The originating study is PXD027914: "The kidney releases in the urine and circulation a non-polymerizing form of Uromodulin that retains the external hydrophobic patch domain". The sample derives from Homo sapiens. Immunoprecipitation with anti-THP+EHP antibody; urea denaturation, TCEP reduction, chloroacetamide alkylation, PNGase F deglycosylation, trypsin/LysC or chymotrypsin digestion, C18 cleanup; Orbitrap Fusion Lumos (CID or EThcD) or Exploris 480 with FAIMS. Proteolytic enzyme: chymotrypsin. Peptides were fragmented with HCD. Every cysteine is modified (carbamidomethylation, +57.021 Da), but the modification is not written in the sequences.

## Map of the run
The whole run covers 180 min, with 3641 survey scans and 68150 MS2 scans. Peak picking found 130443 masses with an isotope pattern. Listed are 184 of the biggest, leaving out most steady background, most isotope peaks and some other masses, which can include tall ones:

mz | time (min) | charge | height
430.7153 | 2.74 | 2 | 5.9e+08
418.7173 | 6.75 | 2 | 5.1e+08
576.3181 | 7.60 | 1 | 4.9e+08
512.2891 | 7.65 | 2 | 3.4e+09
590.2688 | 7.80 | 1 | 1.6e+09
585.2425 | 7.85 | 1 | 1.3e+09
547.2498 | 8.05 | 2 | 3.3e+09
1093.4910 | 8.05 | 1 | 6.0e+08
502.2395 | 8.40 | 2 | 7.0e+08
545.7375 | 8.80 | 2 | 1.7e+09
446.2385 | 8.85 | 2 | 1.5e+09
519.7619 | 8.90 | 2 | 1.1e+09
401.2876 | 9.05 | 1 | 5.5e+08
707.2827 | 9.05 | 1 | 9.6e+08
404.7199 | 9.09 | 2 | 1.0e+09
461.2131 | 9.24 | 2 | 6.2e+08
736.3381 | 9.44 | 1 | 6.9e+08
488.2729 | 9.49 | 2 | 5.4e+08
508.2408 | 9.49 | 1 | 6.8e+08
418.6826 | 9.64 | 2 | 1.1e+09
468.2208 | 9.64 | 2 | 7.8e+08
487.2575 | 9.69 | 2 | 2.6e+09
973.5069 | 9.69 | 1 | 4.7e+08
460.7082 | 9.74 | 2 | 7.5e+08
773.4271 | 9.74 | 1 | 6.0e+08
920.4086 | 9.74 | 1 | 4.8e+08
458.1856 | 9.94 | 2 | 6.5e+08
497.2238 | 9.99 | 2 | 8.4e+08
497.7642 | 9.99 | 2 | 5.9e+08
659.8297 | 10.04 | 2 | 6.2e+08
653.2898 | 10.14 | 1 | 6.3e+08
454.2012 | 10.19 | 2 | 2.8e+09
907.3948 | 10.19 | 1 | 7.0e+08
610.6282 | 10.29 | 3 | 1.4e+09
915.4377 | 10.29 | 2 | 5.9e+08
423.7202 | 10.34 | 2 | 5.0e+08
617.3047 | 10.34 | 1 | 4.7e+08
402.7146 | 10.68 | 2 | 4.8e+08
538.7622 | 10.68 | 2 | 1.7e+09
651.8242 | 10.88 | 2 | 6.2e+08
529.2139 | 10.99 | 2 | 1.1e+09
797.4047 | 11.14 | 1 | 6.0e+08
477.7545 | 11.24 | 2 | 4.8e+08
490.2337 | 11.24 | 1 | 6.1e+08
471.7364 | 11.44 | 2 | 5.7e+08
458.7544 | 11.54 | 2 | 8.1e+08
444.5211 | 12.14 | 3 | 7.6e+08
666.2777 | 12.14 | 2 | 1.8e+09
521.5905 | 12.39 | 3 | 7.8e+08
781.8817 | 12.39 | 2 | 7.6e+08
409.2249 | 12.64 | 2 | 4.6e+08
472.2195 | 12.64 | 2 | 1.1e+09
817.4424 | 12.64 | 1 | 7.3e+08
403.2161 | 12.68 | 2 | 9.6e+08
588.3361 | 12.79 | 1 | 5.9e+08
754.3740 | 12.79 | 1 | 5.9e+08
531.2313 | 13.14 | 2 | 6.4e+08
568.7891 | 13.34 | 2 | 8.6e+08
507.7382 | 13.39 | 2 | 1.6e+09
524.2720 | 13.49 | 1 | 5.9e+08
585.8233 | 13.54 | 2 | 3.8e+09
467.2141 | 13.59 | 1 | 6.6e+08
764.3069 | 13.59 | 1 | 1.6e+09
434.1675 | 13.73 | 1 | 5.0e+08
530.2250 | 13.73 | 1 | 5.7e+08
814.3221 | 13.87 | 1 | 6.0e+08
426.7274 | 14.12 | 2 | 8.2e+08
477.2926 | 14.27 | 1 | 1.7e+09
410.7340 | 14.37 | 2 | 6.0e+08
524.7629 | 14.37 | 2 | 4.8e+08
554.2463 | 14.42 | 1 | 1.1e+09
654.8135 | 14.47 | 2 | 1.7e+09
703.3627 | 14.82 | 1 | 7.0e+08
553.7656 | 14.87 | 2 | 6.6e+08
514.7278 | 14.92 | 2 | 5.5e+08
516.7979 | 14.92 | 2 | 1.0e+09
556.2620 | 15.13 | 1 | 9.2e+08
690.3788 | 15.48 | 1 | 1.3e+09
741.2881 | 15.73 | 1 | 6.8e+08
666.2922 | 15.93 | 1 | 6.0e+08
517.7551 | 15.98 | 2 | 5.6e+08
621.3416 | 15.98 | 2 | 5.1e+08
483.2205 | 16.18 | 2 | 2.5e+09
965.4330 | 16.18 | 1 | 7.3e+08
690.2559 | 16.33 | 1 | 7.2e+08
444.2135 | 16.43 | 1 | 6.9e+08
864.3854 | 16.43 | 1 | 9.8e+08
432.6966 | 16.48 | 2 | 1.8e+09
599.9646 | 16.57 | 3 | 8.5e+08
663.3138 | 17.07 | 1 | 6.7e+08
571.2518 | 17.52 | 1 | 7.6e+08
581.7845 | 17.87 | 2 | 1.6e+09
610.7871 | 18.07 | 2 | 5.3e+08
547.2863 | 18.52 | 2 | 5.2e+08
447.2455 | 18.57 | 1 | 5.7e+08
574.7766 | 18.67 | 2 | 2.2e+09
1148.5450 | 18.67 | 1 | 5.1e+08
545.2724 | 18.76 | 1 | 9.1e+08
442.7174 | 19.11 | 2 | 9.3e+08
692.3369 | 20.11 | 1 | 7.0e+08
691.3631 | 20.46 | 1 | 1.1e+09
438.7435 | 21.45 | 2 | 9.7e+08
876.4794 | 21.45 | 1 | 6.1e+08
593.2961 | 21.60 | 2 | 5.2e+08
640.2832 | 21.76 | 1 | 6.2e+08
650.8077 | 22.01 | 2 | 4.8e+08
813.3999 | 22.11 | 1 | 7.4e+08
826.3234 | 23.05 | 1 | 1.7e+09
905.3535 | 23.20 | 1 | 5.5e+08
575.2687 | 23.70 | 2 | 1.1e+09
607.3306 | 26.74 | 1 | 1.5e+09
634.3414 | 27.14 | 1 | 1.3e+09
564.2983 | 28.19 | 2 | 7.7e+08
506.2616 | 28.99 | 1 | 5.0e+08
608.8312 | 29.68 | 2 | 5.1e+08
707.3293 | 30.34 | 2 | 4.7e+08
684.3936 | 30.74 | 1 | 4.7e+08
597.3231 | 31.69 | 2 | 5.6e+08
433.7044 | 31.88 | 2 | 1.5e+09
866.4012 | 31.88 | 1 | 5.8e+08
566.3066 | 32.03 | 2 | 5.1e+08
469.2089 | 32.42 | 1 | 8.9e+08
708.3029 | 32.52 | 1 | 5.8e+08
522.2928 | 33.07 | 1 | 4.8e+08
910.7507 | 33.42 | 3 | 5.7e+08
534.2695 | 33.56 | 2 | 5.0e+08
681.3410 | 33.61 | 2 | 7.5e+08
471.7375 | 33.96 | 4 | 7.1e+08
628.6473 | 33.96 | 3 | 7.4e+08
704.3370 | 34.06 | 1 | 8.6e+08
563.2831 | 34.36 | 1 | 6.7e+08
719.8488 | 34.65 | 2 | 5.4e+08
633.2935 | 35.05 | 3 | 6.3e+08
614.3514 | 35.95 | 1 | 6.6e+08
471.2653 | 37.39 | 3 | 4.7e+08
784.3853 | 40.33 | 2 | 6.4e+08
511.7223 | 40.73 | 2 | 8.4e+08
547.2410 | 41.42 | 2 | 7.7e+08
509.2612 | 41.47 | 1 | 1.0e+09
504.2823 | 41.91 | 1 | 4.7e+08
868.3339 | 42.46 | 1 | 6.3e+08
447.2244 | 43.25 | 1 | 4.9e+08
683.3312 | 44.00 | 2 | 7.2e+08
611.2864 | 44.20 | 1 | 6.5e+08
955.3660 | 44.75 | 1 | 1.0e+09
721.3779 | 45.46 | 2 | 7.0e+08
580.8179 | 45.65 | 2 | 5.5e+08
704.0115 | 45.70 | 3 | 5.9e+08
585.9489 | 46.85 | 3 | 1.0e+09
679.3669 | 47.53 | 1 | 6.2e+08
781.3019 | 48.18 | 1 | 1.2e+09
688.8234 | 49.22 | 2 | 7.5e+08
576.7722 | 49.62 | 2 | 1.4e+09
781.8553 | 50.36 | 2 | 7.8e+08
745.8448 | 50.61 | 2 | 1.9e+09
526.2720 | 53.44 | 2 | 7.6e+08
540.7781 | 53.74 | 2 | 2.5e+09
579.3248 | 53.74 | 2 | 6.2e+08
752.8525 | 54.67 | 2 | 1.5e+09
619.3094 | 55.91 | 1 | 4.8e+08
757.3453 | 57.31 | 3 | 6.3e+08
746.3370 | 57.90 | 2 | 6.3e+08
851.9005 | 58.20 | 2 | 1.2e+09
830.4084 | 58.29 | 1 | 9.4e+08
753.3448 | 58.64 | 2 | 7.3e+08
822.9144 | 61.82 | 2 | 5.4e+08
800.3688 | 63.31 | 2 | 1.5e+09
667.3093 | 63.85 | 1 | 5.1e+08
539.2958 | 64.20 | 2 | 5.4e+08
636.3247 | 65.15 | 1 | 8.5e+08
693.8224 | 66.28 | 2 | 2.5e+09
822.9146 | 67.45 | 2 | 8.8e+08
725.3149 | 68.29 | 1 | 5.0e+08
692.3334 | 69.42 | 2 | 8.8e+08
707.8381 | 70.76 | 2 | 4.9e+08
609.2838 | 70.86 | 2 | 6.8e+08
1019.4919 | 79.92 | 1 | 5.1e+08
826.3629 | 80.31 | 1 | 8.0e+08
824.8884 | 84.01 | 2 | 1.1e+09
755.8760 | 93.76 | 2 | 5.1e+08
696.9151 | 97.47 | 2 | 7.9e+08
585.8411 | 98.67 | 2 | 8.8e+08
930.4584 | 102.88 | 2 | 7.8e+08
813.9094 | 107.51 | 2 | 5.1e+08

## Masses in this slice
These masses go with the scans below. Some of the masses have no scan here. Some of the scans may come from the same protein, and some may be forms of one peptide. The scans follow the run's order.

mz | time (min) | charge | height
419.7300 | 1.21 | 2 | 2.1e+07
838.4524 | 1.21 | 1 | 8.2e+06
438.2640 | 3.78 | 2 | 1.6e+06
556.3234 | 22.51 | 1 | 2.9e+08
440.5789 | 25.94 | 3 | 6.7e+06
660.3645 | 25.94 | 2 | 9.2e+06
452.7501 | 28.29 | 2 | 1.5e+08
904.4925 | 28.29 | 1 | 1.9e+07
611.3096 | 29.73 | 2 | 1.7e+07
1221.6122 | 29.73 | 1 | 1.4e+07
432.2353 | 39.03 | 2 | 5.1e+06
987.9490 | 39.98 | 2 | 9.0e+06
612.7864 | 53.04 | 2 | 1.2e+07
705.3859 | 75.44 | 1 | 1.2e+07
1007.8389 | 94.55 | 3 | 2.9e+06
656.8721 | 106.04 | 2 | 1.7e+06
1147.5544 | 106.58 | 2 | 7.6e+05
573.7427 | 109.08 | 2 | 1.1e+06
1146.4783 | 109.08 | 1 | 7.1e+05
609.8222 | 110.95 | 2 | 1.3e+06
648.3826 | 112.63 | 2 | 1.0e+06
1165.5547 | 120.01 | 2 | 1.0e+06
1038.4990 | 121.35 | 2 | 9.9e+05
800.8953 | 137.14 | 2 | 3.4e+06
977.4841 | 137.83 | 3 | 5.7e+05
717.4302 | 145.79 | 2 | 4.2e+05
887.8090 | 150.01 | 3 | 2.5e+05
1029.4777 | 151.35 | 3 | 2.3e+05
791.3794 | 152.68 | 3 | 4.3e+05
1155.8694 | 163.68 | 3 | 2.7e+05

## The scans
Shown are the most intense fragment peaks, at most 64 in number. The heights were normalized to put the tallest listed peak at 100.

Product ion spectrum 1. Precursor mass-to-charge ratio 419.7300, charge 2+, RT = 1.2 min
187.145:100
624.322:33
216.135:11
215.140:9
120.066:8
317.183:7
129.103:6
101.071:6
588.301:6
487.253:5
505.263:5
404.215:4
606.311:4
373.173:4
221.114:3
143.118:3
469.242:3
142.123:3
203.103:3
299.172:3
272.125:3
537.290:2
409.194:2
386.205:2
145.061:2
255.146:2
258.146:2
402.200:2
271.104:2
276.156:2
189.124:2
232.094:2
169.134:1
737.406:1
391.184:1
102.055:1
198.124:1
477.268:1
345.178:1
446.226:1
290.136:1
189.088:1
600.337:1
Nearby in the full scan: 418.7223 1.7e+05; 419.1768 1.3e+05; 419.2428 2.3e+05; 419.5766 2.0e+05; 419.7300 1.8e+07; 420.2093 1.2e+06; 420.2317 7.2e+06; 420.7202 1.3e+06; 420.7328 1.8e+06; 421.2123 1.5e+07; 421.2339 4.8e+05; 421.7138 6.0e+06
Ion assignments:
187.145	a(2)
624.322	y(6)
216.135	int(SK)
215.140	b(2)
120.066	y(1)
317.183	int(SKT)
404.215	int(SKTS)
606.311	y(6)-H2O
221.114	y(2)
203.103	y(2)-H2O
299.172	int(SKT-H2O)
537.290	y(5)
409.194	y(4)
737.406	y(7)
391.184	y(4)-H2O
102.055	y(1)-H2O
198.124	int(SK-H2O)
290.136	y(3)-H2O
189.088	int(TS)
600.337	b(6)-H2O
What it could be:
* TISKTSTT (prob. 99%)

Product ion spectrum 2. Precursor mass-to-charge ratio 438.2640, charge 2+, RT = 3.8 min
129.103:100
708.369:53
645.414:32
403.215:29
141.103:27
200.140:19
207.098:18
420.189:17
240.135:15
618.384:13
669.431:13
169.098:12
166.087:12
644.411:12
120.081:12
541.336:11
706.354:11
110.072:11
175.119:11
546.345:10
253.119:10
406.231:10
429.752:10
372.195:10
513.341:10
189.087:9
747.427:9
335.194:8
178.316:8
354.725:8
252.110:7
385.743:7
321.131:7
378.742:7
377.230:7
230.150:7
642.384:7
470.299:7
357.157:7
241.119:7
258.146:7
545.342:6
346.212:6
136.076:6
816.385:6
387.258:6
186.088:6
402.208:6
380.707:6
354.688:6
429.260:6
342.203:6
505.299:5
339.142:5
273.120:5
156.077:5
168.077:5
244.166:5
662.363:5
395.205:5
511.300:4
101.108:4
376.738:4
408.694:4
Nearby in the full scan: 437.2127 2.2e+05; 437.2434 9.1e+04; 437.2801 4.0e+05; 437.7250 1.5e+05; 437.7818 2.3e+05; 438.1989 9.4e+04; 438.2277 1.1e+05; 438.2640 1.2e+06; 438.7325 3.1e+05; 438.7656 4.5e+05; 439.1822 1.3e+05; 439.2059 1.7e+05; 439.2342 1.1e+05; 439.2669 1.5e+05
Ion assignments:
207.098	y(2)
240.135	b(2)-H2O
618.384	y(6)
669.431	b(6)
541.336	b(5)
406.231	y(4)
429.752	p-NH3++
513.341	a(5)
189.087	y(2)-H2O
747.427	y(7)
335.194	y(3)
385.743	b(7)++
377.230	b(7)-NH3++
230.150	a(2)
470.299	b(4)
241.119	b(2)-NH3
258.146	b(2)
429.260	p-H2O++
342.203	int(ELV)
505.299	y(5)
101.108	a(1)
376.738	b(7)-H2O++
What it could be:
* KELVAKTS (prob. 99%)
From: Histamine N-methyltransferase (HNMT, P50135)

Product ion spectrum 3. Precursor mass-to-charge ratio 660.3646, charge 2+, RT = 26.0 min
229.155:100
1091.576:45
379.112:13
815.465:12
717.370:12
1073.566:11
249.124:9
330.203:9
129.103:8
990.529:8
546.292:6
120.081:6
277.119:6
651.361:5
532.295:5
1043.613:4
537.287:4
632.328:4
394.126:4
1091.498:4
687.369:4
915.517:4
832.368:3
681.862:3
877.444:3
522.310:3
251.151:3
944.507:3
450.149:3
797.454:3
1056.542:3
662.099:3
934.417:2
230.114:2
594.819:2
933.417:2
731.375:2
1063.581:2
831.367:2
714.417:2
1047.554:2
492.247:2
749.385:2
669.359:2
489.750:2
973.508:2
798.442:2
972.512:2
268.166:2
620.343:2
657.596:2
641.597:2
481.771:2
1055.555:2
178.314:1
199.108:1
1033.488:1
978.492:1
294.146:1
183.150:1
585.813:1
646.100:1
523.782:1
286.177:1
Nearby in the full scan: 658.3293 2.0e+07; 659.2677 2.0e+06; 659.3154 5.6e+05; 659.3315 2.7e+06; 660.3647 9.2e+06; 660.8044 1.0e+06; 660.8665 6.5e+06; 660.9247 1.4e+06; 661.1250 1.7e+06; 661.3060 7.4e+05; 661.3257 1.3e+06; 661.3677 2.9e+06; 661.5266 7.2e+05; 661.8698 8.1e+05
Ion assignments:
229.155	y(2)
1091.576	b(9)
1073.566	b(9)-H2O
249.124	a(2)
330.203	y(3)
990.529	b(8)
546.292	b(9)++
120.081	immonium F
277.119	b(2)
651.361	p-H2O++
1043.613	y(9)
537.287	b(9)-H2O++
915.517	y(8)
877.444	b(7)
522.310	y(9)++
594.819	b(10)++
731.375	b(6)-H2O
1063.581	a(9)
492.247	b(4)
749.385	b(6)
973.508	b(8)-NH3
972.512	b(8)-H2O
620.343	b(5)
199.108	int(TP)
585.813	b(10)-H2O++
What it could be:
* FEKSKEQLTPL (prob. 99%)
From: Apolipoprotein A-II (APOA2, P02652)

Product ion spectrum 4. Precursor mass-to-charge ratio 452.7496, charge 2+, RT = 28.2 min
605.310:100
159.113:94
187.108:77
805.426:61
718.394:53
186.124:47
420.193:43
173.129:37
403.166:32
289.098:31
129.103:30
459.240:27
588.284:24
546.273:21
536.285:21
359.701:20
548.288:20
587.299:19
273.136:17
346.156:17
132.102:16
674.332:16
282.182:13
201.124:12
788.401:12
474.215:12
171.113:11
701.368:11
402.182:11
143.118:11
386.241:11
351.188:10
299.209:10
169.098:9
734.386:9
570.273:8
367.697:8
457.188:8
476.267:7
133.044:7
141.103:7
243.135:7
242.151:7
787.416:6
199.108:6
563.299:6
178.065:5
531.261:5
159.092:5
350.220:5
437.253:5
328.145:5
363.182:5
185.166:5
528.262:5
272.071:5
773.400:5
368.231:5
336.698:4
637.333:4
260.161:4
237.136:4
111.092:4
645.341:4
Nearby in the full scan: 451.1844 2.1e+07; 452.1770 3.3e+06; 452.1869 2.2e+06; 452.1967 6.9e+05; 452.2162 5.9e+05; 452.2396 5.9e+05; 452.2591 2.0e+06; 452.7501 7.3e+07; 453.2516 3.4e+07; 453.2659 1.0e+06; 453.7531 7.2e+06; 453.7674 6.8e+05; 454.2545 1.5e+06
Ion assignments:
605.310	y(5)
159.113	a(2)
187.108	b(2)
805.426	y(7)
718.394	y(6)
186.124	int(GK)
420.193	y(3)
173.129	int(SL-CO)
403.166	y(3)-NH3
289.098	int(CQ)
459.240	int(LGKC)
588.284	y(5)-NH3
359.701	y(6)++
548.288	y(4)
346.156	int(GKC)
132.102	y(1)
282.182	b(3)-H2O
201.124	int(SL)
788.401	y(7)-NH3
474.215	int(GKCQ)
171.113	int(LG)
701.368	y(6)-NH3
402.182	y(3)-H2O
143.118	int(LG-CO)
386.241	int(SLGK)
351.188	y(6)-NH3++
299.209	int(LGK)
169.098	b(2)-H2O
133.044	immonium C(cam)
243.135	y(2)-NH3
242.151	y(2)-H2O
787.416	y(7)-H2O
531.261	y(4)-NH3
773.400	b(7)
260.161	y(2)
645.341	b(6)
What it could be:
* VSLGKCQL (prob. 90%)

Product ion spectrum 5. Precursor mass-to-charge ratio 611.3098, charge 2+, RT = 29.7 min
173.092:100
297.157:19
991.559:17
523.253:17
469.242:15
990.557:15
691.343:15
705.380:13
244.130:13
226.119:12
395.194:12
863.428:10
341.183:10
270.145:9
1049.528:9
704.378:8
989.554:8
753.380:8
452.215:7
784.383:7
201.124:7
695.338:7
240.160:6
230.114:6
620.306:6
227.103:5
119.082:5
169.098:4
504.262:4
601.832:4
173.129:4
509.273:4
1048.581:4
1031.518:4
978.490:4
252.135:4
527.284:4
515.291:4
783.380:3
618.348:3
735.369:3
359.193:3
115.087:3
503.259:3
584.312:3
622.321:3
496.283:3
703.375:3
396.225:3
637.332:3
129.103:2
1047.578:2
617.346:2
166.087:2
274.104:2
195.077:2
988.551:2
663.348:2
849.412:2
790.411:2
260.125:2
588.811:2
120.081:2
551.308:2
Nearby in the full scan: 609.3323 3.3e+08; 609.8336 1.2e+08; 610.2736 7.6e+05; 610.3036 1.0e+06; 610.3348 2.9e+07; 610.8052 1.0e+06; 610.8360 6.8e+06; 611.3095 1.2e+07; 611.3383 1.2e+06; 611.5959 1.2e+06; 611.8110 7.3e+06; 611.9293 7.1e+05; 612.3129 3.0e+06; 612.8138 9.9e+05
Ion assignments:
173.092	y(2)
297.157	int(PQA)
523.253	int(PEPQA)
469.242	y(5)
244.130	y(3)
226.119	y(3)-H2O
395.194	int(PAPE)
863.428	y(9)
341.183	b(4)-H2O
270.145	b(3)-H2O
1049.528	b(11)
753.380	b(8)
452.215	y(5)-NH3
201.124	b(2)
695.338	y(7)
620.306	int(PAPEPQ)
227.103	int(PE)
169.098	int(AP)
173.129	a(2)
509.273	b(6)-H2O
1031.518	b(11)-H2O
978.490	b(10)
527.284	b(6)
735.369	b(8)-H2O
359.193	b(4)
260.125	int(TSA)
What it could be:
* VTSAPAPEPQAPG (prob. 99%)

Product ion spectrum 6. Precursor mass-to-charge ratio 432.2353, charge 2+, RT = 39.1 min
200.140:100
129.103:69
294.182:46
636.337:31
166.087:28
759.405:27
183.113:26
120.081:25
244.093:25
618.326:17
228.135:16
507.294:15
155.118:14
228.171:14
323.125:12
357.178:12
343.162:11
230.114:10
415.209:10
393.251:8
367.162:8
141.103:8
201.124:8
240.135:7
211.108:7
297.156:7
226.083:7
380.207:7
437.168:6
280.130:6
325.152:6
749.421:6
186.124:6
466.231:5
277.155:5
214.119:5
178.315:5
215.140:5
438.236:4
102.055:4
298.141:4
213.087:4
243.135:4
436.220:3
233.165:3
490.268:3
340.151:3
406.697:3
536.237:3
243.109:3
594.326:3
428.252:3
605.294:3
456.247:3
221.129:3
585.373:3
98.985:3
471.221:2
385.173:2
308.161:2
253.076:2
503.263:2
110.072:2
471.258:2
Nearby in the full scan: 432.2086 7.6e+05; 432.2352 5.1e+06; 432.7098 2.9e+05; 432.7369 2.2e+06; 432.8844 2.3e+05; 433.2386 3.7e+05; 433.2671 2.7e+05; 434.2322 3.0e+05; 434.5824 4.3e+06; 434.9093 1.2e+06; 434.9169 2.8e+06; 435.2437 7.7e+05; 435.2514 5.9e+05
Ion assignments:
200.140	a(2)
294.182	y(2)
636.337	y(5)
166.087	y(1)
120.081	immonium F
244.093	int(EN)
618.326	y(5)-H2O
228.135	b(2)
507.294	y(4)
228.171	int(VK)
357.178	b(3)
343.162	int(ENV)
393.251	y(3)
211.108	b(2)-NH3
226.083	int(EN-H2O)
325.152	int(ENV-H2O)
749.421	y(6)
186.124	int(NV-CO)
277.155	y(2)-NH3
214.119	int(NV)
215.140	int(LE-CO)
102.055	immonium E
243.135	int(LE)
490.268	y(4)-NH3
340.151	b(3)-NH3
456.247	int(LENV)
471.221	b(4)
471.258	int(ENVK)
What it could be:
* NLENVKF (prob. 99%)
From: Histamine N-methyltransferase (HNMT, P50135)

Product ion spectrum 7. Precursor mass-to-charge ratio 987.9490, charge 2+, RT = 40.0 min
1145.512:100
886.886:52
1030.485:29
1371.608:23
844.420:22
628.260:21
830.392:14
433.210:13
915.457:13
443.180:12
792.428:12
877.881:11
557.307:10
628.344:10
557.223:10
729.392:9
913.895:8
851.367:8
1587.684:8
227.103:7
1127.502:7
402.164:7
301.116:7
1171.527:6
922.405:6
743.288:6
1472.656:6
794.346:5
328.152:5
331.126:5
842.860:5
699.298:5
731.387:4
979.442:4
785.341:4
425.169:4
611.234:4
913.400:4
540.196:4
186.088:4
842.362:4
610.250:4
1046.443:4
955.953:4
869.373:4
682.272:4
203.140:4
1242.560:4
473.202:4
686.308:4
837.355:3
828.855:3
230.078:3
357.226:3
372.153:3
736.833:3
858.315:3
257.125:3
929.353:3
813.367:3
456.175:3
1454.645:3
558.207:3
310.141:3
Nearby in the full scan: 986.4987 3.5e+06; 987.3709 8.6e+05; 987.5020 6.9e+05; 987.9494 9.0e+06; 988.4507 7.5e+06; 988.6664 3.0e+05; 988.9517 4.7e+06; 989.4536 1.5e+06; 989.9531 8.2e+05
Ion assignments:
1145.512	b(11)
886.886	b(17)++
1030.485	b(10)
1371.608	b(13)
844.420	b(8)
628.260	int(PETDNA)
830.392	y(8)
915.457	b(9)
443.180	int(DPET)
877.881	b(17)-H2O++
557.307	b(5)
628.344	b(6)
557.223	int(PETDN)
729.392	b(7)
913.895	b(18)-NH3++
851.367	b(16)++
1587.684	b(15)
227.103	int(PE)
1127.502	b(11)-H2O
402.164	int(TDNA)
301.116	int(DNA)
922.405	b(18)++
1472.656	b(14)
794.346	b(15)++
328.152	int(PET)
331.126	int(TDN)
842.860	b(16)-NH3++
979.442	p-NH3++
785.341	b(15)-H2O++
913.400	b(18)-H2O++
186.088	int(NA)
842.362	b(16)-H2O++
203.140	y(2)
1242.560	b(12)
686.308	b(13)++
230.078	int(DN)
357.226	b(3)
372.153	int(DNAA)
736.833	b(14)++
257.125	int(NAA)
813.367	y(8)-NH3
1454.645	b(14)-H2O
310.141	int(PET-H2O)
What it could be:
* VTRAEATDADDPETDNAAL (prob. 99%)
From: Cadherin-15 (CDH15, P55291)

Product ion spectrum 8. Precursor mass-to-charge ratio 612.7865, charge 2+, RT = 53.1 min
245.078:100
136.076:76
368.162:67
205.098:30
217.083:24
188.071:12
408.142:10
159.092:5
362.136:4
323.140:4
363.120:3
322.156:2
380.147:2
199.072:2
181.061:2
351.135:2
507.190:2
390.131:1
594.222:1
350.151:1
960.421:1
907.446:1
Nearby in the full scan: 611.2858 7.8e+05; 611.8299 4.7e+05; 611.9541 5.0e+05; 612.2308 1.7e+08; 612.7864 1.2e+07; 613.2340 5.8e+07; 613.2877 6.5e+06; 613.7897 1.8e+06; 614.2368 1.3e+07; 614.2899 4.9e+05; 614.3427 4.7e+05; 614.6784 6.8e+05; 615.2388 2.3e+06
Ion assignments:
159.092	immonium W
960.421	b(8)
907.446	y(7)
What it could be:
* TSEWQRGDVF (prob. 45%)
* none of these (prob. 55%)

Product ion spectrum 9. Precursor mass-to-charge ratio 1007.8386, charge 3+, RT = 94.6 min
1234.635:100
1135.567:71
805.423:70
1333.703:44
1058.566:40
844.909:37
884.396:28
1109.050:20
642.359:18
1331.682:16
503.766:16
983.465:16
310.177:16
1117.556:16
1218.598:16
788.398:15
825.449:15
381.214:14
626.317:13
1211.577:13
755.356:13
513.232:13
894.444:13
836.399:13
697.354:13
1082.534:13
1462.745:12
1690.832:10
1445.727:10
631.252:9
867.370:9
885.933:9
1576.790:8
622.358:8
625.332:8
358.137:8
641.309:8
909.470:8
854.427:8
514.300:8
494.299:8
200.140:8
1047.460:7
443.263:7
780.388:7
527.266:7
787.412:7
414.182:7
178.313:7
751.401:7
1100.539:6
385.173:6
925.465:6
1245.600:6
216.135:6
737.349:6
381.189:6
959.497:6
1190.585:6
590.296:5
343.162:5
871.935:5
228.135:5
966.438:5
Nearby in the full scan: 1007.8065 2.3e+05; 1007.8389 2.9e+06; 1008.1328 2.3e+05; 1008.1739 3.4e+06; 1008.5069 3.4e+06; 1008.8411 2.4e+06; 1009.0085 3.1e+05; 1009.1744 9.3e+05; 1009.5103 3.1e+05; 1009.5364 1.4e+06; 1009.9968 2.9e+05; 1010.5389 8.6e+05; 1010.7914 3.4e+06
Ion assignments:
1234.635	y(11)
1135.567	y(10)
805.423	b(7)
1333.703	y(12)
1058.566	b(10)
844.909	b(15)++
1109.050	y(20)++
642.359	b(6)
1331.682	b(12)
503.766	y(9)++
310.177	y(2)
1117.556	y(10)-H2O
1218.598	b(11)
788.398	b(7)-NH3
381.214	y(3)
626.317	int(PSAEQI)
513.232	int(PSAEQ)
894.444	b(16)++
836.399	b(15)-NH3++
1462.745	y(13)
1690.832	y(15)
1445.727	b(13)
885.933	b(16)-NH3++
1576.790	y(14)
622.358	y(5)
625.332	b(6)-NH3
358.137	int(NNE)
641.309	int(PGVCIN)
909.470	y(8)
514.300	b(5)
494.299	y(4)
200.140	int(AK)
443.263	b(4)
780.388	b(14)++
527.266	int(PGVCI)
787.412	b(7)-H2O
414.182	int(PGVC)
751.401	y(6)
1100.539	b(20)++
385.173	int(EPSA)
1245.600	y(22)-H2O++
216.135	b(2)
959.497	b(9)
1190.585	y(21)++
343.162	int(NEV)
228.135	int(VQ)
What it could be:
* SKVQAQYPGVCINNEVVEPSAEQIAKY (prob. 99%)
From: Histamine N-methyltransferase (HNMT, P50135)

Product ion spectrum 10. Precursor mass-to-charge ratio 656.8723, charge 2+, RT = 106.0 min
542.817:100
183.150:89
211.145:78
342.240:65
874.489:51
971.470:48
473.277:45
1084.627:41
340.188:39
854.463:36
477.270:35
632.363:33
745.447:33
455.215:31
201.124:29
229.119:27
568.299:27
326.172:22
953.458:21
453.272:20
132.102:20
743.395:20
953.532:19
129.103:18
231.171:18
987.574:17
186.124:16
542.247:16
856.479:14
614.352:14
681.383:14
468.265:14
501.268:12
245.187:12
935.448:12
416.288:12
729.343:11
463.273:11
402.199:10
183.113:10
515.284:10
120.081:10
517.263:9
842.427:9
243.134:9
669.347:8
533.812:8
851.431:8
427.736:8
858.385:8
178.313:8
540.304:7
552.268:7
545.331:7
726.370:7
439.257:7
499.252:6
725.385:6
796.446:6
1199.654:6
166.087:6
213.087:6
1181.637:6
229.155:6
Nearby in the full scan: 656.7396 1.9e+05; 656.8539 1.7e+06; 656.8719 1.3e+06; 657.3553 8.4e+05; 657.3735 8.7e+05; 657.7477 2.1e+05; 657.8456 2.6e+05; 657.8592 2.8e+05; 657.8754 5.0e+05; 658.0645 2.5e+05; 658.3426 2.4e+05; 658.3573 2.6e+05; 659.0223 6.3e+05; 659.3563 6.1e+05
Ion assignments:
542.817	y(10)++
183.150	int(PL-CO)
211.145	int(PL)
342.240	y(3)-NH3
874.489	y(8)
1084.627	y(10)
340.188	int(PLE)
632.363	y(6)
745.447	y(7)
455.215	int(DPLE)
201.124	a(2)
229.119	b(2)
568.299	b(5)
326.172	b(3)
453.272	int(PLEL)
132.102	y(1)
231.171	y(2)
987.574	y(9)
186.124	int(GK)
856.479	y(8)-H2O
614.352	y(6)-H2O
681.383	b(6)
416.288	y(4)
402.199	int(SEGK)
243.134	int(LE)
669.347	int(PLELSE)
533.812	y(10)-H2O++
540.304	a(5)
545.331	y(5)
439.257	b(4)
1199.654	y(11)
213.087	int(DP)
1181.637	b(11)
What it could be:
* LDPLELSEGKVL (prob. 99%)
From: Basal cell adhesion molecule (BCAM, P50895)

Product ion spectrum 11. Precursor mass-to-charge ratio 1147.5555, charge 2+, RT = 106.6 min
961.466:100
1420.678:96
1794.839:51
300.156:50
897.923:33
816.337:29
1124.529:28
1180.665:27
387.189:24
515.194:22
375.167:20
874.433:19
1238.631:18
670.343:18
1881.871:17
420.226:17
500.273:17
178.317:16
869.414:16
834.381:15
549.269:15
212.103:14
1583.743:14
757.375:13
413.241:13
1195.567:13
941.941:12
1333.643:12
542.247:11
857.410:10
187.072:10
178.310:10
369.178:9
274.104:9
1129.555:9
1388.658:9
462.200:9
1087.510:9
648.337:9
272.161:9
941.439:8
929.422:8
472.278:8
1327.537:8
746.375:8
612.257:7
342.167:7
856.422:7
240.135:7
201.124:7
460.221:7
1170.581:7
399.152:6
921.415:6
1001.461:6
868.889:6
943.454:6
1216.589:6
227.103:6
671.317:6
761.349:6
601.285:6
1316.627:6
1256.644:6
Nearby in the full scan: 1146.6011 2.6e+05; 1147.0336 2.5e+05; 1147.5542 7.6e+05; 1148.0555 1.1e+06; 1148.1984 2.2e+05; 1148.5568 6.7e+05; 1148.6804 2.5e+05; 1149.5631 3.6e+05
Ion assignments:
961.466	y(8)
1420.678	y(12)
1794.839	y(15)
300.156	b(3)
897.923	y(15)++
1124.529	y(9)
375.167	int(PNY)
874.433	b(8)
670.343	int(PSEVEK)
1881.871	y(16)
420.226	y(3)
500.273	b(5)
549.269	y(4)
212.103	int(PN)
1583.743	y(13)
413.241	b(4)
1195.567	y(10)
941.941	y(16)++ 13C
1333.643	b(12)
542.247	int(PSEVE)
857.410	b(8)-NH3
187.072	b(2)
462.200	int(SPNY)
648.337	y(5)
272.161	a(3)
941.439	y(16)++
472.278	a(5)
856.422	b(8)-H2O
201.124	int(LS)
460.221	int(YPQA)
1170.581	b(11)
943.454	y(8)-H2O
671.317	int(PNYPQA)
1316.627	b(12)-NH3
What it could be:
* GEILSPNYPQAYPSEVEKSW (prob. 99%)
From: Complement C1s subcomponent (C1S, P09871)

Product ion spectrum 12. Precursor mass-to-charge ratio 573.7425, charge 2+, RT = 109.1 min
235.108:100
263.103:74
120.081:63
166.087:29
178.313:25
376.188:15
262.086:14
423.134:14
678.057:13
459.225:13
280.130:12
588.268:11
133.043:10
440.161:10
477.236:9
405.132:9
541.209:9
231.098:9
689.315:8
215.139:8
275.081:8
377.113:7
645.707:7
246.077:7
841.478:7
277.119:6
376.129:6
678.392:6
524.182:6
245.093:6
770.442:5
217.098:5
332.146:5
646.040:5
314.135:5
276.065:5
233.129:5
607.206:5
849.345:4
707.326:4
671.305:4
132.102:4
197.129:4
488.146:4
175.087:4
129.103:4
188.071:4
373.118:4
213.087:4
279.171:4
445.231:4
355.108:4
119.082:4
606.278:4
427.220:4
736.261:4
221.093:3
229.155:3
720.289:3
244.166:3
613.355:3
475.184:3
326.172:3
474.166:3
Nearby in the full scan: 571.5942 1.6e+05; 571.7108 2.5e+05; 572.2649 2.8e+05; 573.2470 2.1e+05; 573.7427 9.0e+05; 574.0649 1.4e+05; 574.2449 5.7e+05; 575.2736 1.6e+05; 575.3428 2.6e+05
Ion assignments:
235.108	a(2)
263.103	b(2)
120.081	immonium F
166.087	y(1)
376.188	b(3)
262.086	int(TC)
423.134	y(3)-NH3
459.225	b(4)-H2O
280.130	y(2)
588.268	b(5)-H2O
133.043	immonium C(cam)
440.161	y(3)
477.236	b(4)
541.209	y(4)
231.098	int(TE)
689.315	b(6)-H2O
215.139	int(LT)
275.081	int(CN)
376.129	int(TCN)
524.182	y(4)-NH3
245.093	b(2)-H2O
332.146	int(TET)
314.135	int(TET-H2O)
849.345	b(7)-H2O
707.326	b(6)
197.129	int(LT-H2O)
213.087	int(TE-H2O)
445.231	int(LTET)
606.278	b(5)
What it could be:
* DFLTETCNF (prob. 99%)
From: Histamine N-methyltransferase (HNMT, P50135)

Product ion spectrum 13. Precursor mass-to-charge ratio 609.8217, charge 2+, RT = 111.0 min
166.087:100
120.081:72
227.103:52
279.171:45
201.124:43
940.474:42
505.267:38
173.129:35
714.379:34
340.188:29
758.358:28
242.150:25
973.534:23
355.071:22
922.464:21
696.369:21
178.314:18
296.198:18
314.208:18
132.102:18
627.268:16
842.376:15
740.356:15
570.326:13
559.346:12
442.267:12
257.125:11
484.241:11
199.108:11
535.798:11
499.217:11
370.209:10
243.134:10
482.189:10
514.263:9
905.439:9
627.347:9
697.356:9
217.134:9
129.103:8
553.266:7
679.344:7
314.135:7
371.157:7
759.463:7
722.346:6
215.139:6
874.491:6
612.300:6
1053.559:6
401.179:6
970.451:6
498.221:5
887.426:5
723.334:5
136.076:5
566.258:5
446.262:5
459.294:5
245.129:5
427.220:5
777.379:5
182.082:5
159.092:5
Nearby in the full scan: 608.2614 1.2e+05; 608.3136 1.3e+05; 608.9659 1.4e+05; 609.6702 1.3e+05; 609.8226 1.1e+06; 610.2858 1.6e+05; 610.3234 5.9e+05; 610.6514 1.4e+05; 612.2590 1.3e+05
Ion assignments:
166.087	y(1)
120.081	immonium F
227.103	int(PE)
279.171	y(2)
201.124	b(2)
940.474	b(9)
505.267	y(4)
173.129	a(2)
714.379	b(7)
340.188	int(PEL)
242.150	int(LQ)
922.464	b(9)-H2O
696.369	b(7)-H2O
296.198	b(3)-H2O
314.208	b(3)
570.326	b(5)
442.267	b(4)
257.125	int(QQ)
199.108	int(PE-CO)
370.209	int(LQQ)
243.134	int(EL)
905.439	y(8)
627.347	b(6)
697.356	b(7)-NH3
314.135	int(SPE)
371.157	int(GSPE)
215.139	int(EL-CO)
1053.559	b(10)
401.179	int(QQGS)
887.426	y(8)-H2O
427.220	int(SPEL)
777.379	y(7)
What it could be:
* SILQQGSPELF (prob. 99%)
From: Cadherin-15 (CDH15, P55291)

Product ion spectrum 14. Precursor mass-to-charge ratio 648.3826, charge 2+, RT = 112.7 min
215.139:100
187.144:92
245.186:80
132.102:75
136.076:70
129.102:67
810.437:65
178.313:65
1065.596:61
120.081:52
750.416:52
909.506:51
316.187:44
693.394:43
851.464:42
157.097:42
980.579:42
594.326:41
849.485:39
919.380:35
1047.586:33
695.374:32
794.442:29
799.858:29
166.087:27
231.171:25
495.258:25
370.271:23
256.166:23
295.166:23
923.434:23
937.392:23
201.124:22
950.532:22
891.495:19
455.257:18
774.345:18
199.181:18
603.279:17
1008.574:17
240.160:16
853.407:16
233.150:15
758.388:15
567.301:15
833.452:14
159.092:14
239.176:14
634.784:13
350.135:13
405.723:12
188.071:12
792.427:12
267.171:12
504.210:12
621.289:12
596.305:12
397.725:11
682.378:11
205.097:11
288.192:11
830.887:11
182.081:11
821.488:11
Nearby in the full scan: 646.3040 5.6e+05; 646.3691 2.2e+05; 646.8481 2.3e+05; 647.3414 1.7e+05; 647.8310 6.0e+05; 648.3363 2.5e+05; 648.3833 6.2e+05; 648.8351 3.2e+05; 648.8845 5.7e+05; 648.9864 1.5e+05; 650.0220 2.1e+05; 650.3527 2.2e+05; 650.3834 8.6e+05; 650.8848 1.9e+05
Ion assignments:
215.139	b(2)
187.144	a(2)
132.102	y(1)
810.437	b(8)
1065.596	b(11)
909.506	b(9)
316.187	b(3)
980.579	y(10)
594.326	int(PPTAQV)
1047.586	b(11)-H2O
231.171	y(2)
495.258	int(PPTAQ)
256.166	int(VVG)
891.495	b(9)-H2O
1008.574	b(10)
792.427	b(8)-H2O
682.378	b(7)
288.192	y(3)
What it could be:
* TITPPTAQVVGVL (prob. 99%)
From: F-actin-capping protein subunit alpha-1 (CAPZA1, P52907)

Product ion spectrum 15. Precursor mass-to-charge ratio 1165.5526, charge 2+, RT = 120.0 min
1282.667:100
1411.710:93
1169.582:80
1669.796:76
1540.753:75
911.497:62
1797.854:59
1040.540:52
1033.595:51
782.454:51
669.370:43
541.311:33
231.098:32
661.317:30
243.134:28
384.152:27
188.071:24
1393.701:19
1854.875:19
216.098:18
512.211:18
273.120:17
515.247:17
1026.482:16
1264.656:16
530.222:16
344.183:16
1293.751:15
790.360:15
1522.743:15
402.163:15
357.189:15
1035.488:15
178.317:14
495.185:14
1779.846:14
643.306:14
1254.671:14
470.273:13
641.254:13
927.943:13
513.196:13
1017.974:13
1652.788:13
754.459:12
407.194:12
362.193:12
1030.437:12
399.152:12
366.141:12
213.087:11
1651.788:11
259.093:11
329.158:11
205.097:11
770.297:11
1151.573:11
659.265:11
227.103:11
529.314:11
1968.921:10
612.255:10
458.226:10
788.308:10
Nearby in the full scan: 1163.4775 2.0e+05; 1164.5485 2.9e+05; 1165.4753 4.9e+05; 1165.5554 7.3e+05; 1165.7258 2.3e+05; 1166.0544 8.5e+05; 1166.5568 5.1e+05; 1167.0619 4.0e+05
Ion assignments:
1282.667	b(11)
1411.710	b(12)
1169.582	b(10)
1669.796	b(14)
1540.753	b(13)
911.497	b(8)
1797.854	b(15)
1040.540	b(9)
782.454	b(7)
669.370	b(6)
541.311	b(5)
231.098	int(TE)
661.317	y(6)
243.134	y(2)-H2O
1393.701	b(12)-H2O
1854.875	b(16)
216.098	int(NT)
273.120	int(GNT)
515.247	y(5)-H2O
1026.482	b(18)-H2O++
1264.656	b(11)-H2O
344.183	y(3)-H2O
790.360	y(7)
1522.743	b(13)-H2O
402.163	int(GNTE)
357.189	b(3)
1035.488	b(18)++
1779.846	b(15)-H2O
643.306	y(6)-H2O
1254.671	a(11)
470.273	b(4)
927.943	b(16)++
1652.788	b(14)-H2O 13C
754.459	a(7)
362.193	y(3)
1030.437	y(9)-H2O
213.087	int(TE-H2O)
1651.788	b(14)-H2O
259.093	int(EE)
1151.573	b(10)-H2O
1968.921	b(17)
458.226	y(4)-H2O
What it could be:
* EARIAQLEEELEEEQGNTEL (prob. 99%)
From: Myosin-9 (MYH9, P35579)

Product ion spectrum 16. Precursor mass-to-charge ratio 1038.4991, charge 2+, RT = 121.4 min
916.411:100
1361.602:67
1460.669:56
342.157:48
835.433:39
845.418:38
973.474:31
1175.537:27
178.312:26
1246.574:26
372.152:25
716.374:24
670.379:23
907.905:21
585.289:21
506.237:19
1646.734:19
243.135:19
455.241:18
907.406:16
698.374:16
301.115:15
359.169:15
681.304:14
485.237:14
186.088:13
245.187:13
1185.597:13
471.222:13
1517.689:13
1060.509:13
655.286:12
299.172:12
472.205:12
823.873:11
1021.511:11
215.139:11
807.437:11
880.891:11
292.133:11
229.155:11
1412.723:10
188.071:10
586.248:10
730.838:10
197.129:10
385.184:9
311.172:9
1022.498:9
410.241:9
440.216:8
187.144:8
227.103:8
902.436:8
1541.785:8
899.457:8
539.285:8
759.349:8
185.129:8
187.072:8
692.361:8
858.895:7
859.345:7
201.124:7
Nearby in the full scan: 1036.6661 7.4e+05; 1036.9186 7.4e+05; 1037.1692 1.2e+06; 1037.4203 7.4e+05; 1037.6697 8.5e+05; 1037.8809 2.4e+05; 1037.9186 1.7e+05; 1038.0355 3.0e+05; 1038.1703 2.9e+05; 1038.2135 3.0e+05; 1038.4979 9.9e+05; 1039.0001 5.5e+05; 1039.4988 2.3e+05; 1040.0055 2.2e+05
Ion assignments:
916.411	b(18)++
1361.602	b(13)
1460.669	b(14)
845.418	b(7)
973.474	b(9)
1175.537	b(11)
1246.574	b(12)
372.152	int(GENA)
716.374	b(6)
907.905	b(18)-NH3++
506.237	b(4)
1646.734	b(16)
243.135	int(LE)
907.406	b(18)-H2O++
301.115	int(GEN)
359.169	b(3)
681.304	b(13)++
186.088	int(NA)
245.187	y(2)
1517.689	b(15)
1060.509	b(10)
299.172	int(NAL)
823.873	b(16)++
215.139	int(LE-CO)
880.891	b(17)++
730.838	b(14)++
902.436	b(8)
759.349	b(15)++
185.129	int(AL)
187.072	int(EG)
What it could be:
* DSRFPLEGASDADVGENALL (prob. 99%)
From: Protocadherin alpha-10 (PCDHA10, Q9Y5I2)

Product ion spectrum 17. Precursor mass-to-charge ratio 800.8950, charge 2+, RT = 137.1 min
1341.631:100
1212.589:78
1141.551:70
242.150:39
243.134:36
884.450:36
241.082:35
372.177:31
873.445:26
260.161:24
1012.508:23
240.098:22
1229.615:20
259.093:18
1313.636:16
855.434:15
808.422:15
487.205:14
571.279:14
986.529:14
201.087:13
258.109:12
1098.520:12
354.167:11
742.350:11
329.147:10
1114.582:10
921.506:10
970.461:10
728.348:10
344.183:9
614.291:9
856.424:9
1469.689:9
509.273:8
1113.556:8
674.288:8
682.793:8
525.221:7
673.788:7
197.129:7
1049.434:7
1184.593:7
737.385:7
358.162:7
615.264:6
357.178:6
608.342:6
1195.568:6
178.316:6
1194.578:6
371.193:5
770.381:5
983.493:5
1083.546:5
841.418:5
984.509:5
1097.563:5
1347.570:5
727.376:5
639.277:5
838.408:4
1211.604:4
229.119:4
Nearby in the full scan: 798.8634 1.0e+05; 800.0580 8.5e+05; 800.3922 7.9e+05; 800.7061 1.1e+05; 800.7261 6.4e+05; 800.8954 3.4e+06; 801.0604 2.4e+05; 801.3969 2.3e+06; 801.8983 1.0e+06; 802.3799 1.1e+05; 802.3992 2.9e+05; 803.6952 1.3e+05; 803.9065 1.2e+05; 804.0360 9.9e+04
Ion assignments:
1341.631	b(11)
1212.589	b(10)
1141.551	b(9)
242.150	y(2)-H2O
243.134	y(2)-NH3
884.450	b(7)
241.082	b(2)-H2O
372.177	b(3)
873.445	y(7)
260.161	y(2)
1012.508	b(8)
240.098	int(QE-H2O)
1229.615	y(10)
259.093	b(2)
1313.636	a(11)
855.434	y(7)-H2O
487.205	b(4)
571.279	b(9)++
986.529	y(8)
201.087	int(EA)
258.109	int(QE)
354.167	b(3)-H2O
329.147	int(QEA)
1114.582	y(9)
728.348	b(6)
344.183	a(3)
856.424	y(7)-NH3
1469.689	b(12)
1113.556	a(9)
1184.593	a(10)
358.162	int(ELD)
615.264	b(5)
357.178	int(LDQ)
1195.568	b(10)-NH3
1194.578	b(10)-H2O
371.193	y(3)-H2O
984.509	a(8)
1097.563	y(9)-NH3
727.376	y(12)-H2O++
1211.604	y(10)-H2O
229.119	int(LD)
What it could be:
* [Acetyl]-SELDQLRQEAEQL (prob. 99%)
From: Guanine nucleotide-binding protein G(I)/G(S)/G(T) subunit beta-1 (GNB1, P62873)

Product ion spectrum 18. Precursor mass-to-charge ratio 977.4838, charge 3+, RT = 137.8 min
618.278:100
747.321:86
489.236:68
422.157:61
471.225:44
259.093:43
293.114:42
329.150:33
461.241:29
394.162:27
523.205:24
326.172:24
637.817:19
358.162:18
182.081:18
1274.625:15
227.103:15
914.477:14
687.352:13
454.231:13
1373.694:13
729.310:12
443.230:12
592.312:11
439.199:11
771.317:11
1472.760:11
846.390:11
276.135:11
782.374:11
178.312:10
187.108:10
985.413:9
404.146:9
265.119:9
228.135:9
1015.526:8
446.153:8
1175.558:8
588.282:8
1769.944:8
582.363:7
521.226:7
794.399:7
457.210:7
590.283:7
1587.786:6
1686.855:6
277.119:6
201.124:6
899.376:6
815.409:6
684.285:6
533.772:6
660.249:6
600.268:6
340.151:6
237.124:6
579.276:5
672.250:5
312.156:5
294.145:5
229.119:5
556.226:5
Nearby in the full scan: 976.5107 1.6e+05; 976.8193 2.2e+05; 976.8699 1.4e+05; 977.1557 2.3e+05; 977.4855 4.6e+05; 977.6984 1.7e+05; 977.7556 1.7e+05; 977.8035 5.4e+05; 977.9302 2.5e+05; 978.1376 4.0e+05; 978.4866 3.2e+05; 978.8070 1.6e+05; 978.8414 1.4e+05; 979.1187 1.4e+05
Ion assignments:
637.817	y(11)++
1274.625	y(11)
687.352	y(12)++
1373.694	y(12)
1175.558	y(10)
588.282	y(10)++
201.124	a(2)
237.124	y(2)
579.276	y(10)-H2O++
229.119	b(2)
What it could be:
* DLGGSTLEDPTDLEIVVVDQNDNRPAF as its M+1 isotope (prob. 45%)
* none of these (prob. 55%)
From: Cadherin-15 (CDH15, P55291), if the peptide is right

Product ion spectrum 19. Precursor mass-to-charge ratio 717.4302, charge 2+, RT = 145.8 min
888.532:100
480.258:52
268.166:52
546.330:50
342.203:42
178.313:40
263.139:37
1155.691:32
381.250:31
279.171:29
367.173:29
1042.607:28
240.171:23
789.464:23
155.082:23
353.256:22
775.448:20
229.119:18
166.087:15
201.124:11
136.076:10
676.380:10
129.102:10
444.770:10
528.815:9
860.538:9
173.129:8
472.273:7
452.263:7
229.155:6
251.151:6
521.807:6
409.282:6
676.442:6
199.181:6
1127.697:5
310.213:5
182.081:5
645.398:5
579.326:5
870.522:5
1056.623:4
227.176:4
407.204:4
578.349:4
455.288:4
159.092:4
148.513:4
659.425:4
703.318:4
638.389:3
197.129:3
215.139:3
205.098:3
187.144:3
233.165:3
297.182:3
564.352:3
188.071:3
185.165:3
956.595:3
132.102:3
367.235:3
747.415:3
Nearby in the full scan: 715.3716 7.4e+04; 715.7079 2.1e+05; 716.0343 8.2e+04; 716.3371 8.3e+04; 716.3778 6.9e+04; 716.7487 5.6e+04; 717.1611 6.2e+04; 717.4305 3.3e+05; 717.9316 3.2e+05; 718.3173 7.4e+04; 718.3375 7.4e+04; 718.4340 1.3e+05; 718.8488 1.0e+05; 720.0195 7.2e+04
Ion assignments:
888.532	b(8)
480.258	b(4)
268.166	int(PGI)
546.330	y(5)
1155.691	b(11)
381.250	int(PGII)
279.171	y(2)
367.173	b(3)
1042.607	b(10)
789.464	b(7)
155.082	int(PG)
166.087	y(1)
676.380	b(6)
444.770	b(8)++
860.538	a(8)
452.263	a(4)
251.151	int(HI)
521.807	b(10)++
409.282	int(PVLV)
199.181	int(II-CO)
1127.697	a(11)
310.213	int(IPV)
645.398	y(6)
870.522	b(8)-H2O
227.176	int(II)
578.349	b(11)++
197.129	int(PV)
367.235	int(LVPG)
What it could be:
* TQHIPVLVPGIIF (prob. 99%)
From: Cullin-associated NEDD8-dissociated protein 1 (CAND1, Q86VP6)

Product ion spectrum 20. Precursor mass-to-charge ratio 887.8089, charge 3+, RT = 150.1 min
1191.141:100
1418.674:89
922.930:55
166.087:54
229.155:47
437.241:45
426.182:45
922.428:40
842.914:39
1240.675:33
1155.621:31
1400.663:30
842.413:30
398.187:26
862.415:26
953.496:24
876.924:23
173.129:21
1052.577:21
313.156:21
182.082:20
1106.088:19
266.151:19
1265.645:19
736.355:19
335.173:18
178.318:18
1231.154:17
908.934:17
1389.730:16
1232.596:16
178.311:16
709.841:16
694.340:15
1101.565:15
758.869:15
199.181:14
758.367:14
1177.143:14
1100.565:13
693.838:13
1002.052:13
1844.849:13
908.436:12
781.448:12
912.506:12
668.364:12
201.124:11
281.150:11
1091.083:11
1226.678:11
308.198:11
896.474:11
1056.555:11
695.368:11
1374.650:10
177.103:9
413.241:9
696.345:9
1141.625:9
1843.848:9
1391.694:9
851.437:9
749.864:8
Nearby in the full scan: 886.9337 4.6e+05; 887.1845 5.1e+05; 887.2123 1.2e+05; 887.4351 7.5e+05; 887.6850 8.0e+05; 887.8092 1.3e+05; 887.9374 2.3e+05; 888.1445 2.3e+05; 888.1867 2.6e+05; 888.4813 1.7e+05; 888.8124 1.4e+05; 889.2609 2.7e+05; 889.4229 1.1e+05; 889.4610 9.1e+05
Ion assignments:
1191.141	b(22)++
1240.675	b(23)++
1155.621	b(21)++
173.129	a(2)
1052.577	y(19)++
182.082	y(1)
1106.088	b(20)++
1231.154	y(22)++
1002.052	y(18)++
201.124	b(2)
281.150	y(2)
1056.555	b(19)++
What it could be:
* SIDELTGEIRTVQVGLDREVVAVY (prob. 90%)
From: Cadherin-15 (CDH15, P55291)

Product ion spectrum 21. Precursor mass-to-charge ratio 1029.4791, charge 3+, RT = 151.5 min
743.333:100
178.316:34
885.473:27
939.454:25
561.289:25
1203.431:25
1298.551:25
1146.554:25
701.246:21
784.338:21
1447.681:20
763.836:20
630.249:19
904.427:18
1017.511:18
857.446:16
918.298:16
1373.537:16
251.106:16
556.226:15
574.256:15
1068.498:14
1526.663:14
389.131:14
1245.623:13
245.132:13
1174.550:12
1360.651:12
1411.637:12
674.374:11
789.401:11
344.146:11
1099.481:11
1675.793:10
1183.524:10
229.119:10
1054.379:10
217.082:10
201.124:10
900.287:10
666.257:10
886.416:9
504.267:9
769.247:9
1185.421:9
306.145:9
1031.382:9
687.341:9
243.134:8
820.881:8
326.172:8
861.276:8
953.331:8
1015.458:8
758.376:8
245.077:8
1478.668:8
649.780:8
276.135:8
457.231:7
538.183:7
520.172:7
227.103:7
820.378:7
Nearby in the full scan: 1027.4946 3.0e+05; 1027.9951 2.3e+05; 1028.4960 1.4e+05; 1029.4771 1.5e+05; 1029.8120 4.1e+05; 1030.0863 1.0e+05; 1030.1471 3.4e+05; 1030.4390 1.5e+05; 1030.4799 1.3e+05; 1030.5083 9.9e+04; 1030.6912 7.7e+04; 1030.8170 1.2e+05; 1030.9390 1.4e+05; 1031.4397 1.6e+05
Ion assignments:
743.333	b(7)
939.454	b(9)
561.289	y(5)
1298.551	b(12)
1146.554	y(10)
1447.681	y(13)
763.836	b(14)++
630.249	b(6)
904.427	y(8)
1017.511	y(9)
251.106	b(5)++
556.226	int(PVEDD)
1068.498	b(10)
1526.663	b(14)
1245.623	y(11)
1360.651	y(12)
1411.637	b(13)
674.374	y(6)
789.401	y(7)
344.146	int(VED)
1675.793	y(15)
1183.524	b(11)
229.119	int(VE)
217.082	int(ED-CO)
201.124	int(LS)
886.416	y(8)-H2O
504.267	y(4)
243.134	y(2)-H2O
820.881	b(15)++ 13C
326.172	int(PVE)
245.077	int(ED)
649.780	b(12)++
457.231	int(DIDL)
820.378	b(15)++
What it could be:
* DGRDGELPVEDDIDLSDVELDDLGKDEL (prob. 99%)
From: Protein disulfide-isomerase A6 (PDIA6, Q15084)

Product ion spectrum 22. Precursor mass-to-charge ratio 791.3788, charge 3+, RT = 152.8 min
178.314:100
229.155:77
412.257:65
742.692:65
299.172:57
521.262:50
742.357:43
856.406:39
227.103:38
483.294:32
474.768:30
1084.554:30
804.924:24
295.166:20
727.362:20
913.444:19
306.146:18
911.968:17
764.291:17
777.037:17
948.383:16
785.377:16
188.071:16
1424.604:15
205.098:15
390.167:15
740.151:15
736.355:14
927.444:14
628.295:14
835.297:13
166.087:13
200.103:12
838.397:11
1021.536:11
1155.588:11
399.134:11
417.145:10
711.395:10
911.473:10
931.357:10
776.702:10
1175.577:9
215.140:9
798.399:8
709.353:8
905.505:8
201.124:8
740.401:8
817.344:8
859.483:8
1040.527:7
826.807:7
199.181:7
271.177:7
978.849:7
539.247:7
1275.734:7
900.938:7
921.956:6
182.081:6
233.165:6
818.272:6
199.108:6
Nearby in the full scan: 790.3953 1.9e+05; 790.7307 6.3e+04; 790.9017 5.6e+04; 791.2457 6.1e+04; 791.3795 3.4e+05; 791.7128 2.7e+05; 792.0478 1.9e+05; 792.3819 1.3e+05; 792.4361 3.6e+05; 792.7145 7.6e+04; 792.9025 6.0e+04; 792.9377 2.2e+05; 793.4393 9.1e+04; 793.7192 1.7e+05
Ion assignments: no ion series assigned
What it could be: no peptide assigned

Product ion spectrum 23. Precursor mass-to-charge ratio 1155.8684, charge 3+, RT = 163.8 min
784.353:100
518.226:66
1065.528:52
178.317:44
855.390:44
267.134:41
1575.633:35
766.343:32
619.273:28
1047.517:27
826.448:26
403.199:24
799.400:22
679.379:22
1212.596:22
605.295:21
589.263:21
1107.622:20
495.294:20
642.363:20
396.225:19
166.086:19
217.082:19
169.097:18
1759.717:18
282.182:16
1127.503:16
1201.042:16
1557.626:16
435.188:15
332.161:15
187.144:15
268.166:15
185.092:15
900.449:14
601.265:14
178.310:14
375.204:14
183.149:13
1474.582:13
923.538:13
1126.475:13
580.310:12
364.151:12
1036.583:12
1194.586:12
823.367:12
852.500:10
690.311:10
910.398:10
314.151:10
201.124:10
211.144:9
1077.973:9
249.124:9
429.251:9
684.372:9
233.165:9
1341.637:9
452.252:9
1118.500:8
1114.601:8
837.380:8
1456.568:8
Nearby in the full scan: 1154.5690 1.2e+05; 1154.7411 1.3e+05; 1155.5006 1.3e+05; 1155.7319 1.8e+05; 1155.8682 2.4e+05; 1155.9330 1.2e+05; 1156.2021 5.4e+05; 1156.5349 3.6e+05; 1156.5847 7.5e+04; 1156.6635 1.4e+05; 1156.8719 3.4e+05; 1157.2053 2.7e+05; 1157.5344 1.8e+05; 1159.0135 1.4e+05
Ion assignments:
784.353	y(7)
518.226	int(PSFAD)
1065.528	y(10)
855.390	y(8)
267.134	y(2)
1575.633	b(14)
766.343	y(7)-H2O
619.273	int(PSFADT)
1047.517	y(10)-H2O
403.199	int(APSF)
1212.596	y(11)
605.295	b(5)
495.294	int(PGIQV)
642.363	int(PGIQVF)
396.225	int(PGIQ)
166.086	y(1)
217.082	int(SE)
169.097	int(AP)
1759.717	b(16)
282.182	int(PIA)
1127.503	b(21)++
1201.042	b(22)++
1557.626	b(14)-H2O
435.188	y(4)-H2O
332.161	int(PSF)
268.166	int(PGI)
185.092	int(PS)
375.204	int(QVF)
183.149	int(PI-CO)
1474.582	b(13)
1126.475	b(10)
580.310	int(PSPGIQ)
364.151	y(3)-H2O
1194.586	y(11)-H2O
823.367	b(7)
910.398	b(8)
314.151	int(PSF-H2O)
211.144	int(PI)
1077.973	b(20)++
249.124	y(2)-H2O
429.251	int(FPIA)
1341.637	b(25)++
452.252	int(PSPGI)
1118.500	b(21)-H2O++
837.380	y(8)-H2O
1456.568	b(13)-H2O
What it could be:
* FDKN[Deamidated]VSMSSECSTTPSPGIQVFPIAPSFADTF (prob. 85%)
* none of these (prob. 15%)

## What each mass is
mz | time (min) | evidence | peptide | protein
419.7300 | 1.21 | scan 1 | TISKTSTT | -
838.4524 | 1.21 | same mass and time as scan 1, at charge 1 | TISKTSTT | -
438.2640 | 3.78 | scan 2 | KELVAKTS | HNMT
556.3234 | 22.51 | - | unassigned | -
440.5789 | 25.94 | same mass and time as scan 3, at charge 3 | FEKSKEQLTPL | APOA2
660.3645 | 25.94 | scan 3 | FEKSKEQLTPL | APOA2
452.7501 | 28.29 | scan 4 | VSLGKCQL | -
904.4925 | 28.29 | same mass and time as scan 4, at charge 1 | VSLGKCQL | -
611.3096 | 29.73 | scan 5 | VTSAPAPEPQAPG | -
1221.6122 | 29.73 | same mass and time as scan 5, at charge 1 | VTSAPAPEPQAPG | -
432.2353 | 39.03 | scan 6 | NLENVKF | HNMT
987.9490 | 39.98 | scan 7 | VTRAEATDADDPETDNAAL | CDH15
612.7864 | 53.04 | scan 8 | TSEWQRGDVF (only a guess) | -
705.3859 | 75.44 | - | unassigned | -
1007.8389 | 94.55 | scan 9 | SKVQAQYPGVCINNEVVEPSAEQIAKY | HNMT
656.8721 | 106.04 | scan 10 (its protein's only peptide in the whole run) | LDPLELSEGKVL | BCAM (rests on one peptide)
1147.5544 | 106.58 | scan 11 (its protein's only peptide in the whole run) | GEILSPNYPQAYPSEVEKSW | C1S (rests on one peptide)
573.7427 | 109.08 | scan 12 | DFLTETCNF | HNMT
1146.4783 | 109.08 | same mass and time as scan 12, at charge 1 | DFLTETCNF | HNMT
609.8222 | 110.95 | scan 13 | SILQQGSPELF | CDH15
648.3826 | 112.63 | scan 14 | TITPPTAQVVGVL | CAPZA1
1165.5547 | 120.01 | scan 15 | EARIAQLEEELEEEQGNTEL | MYH9
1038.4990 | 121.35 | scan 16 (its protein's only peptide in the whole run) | DSRFPLEGASDADVGENALL | PCDHA10 (rests on one peptide)
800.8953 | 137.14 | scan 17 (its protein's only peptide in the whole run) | [Acetyl]-SELDQLRQEAEQL | GNB1 (rests on one peptide)
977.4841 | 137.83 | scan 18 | DLGGSTLEDPTDLEIVVVDQNDNRPAF as its M+1 isotope (only a guess) | CDH15, if the peptide is right
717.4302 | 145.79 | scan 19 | TQHIPVLVPGIIF | CAND1
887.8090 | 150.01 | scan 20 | SIDELTGEIRTVQVGLDREVVAVY | CDH15
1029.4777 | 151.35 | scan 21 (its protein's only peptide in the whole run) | DGRDGELPVEDDIDLSDVELDDLGKDEL | PDIA6 (rests on one peptide)
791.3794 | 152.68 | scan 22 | unassigned | -
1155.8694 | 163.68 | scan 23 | FDKN[Deamidated]VSMSSECSTTPSPGIQVFPIAPSFADTF | -

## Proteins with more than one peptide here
- Scans 2, 6, 9 and 12: 4 peptides of Histamine N-methyltransferase (HNMT, P50135). These scans cover residues 72-113 and 242-250 of its 292 residues.
- Scans 7, 13 and 20: 3 peptides of Cadherin-15 (CDH15, P55291). These scans cover residues 171-189 and 192-226 of its 814 residues. Scan 18 may belong here too.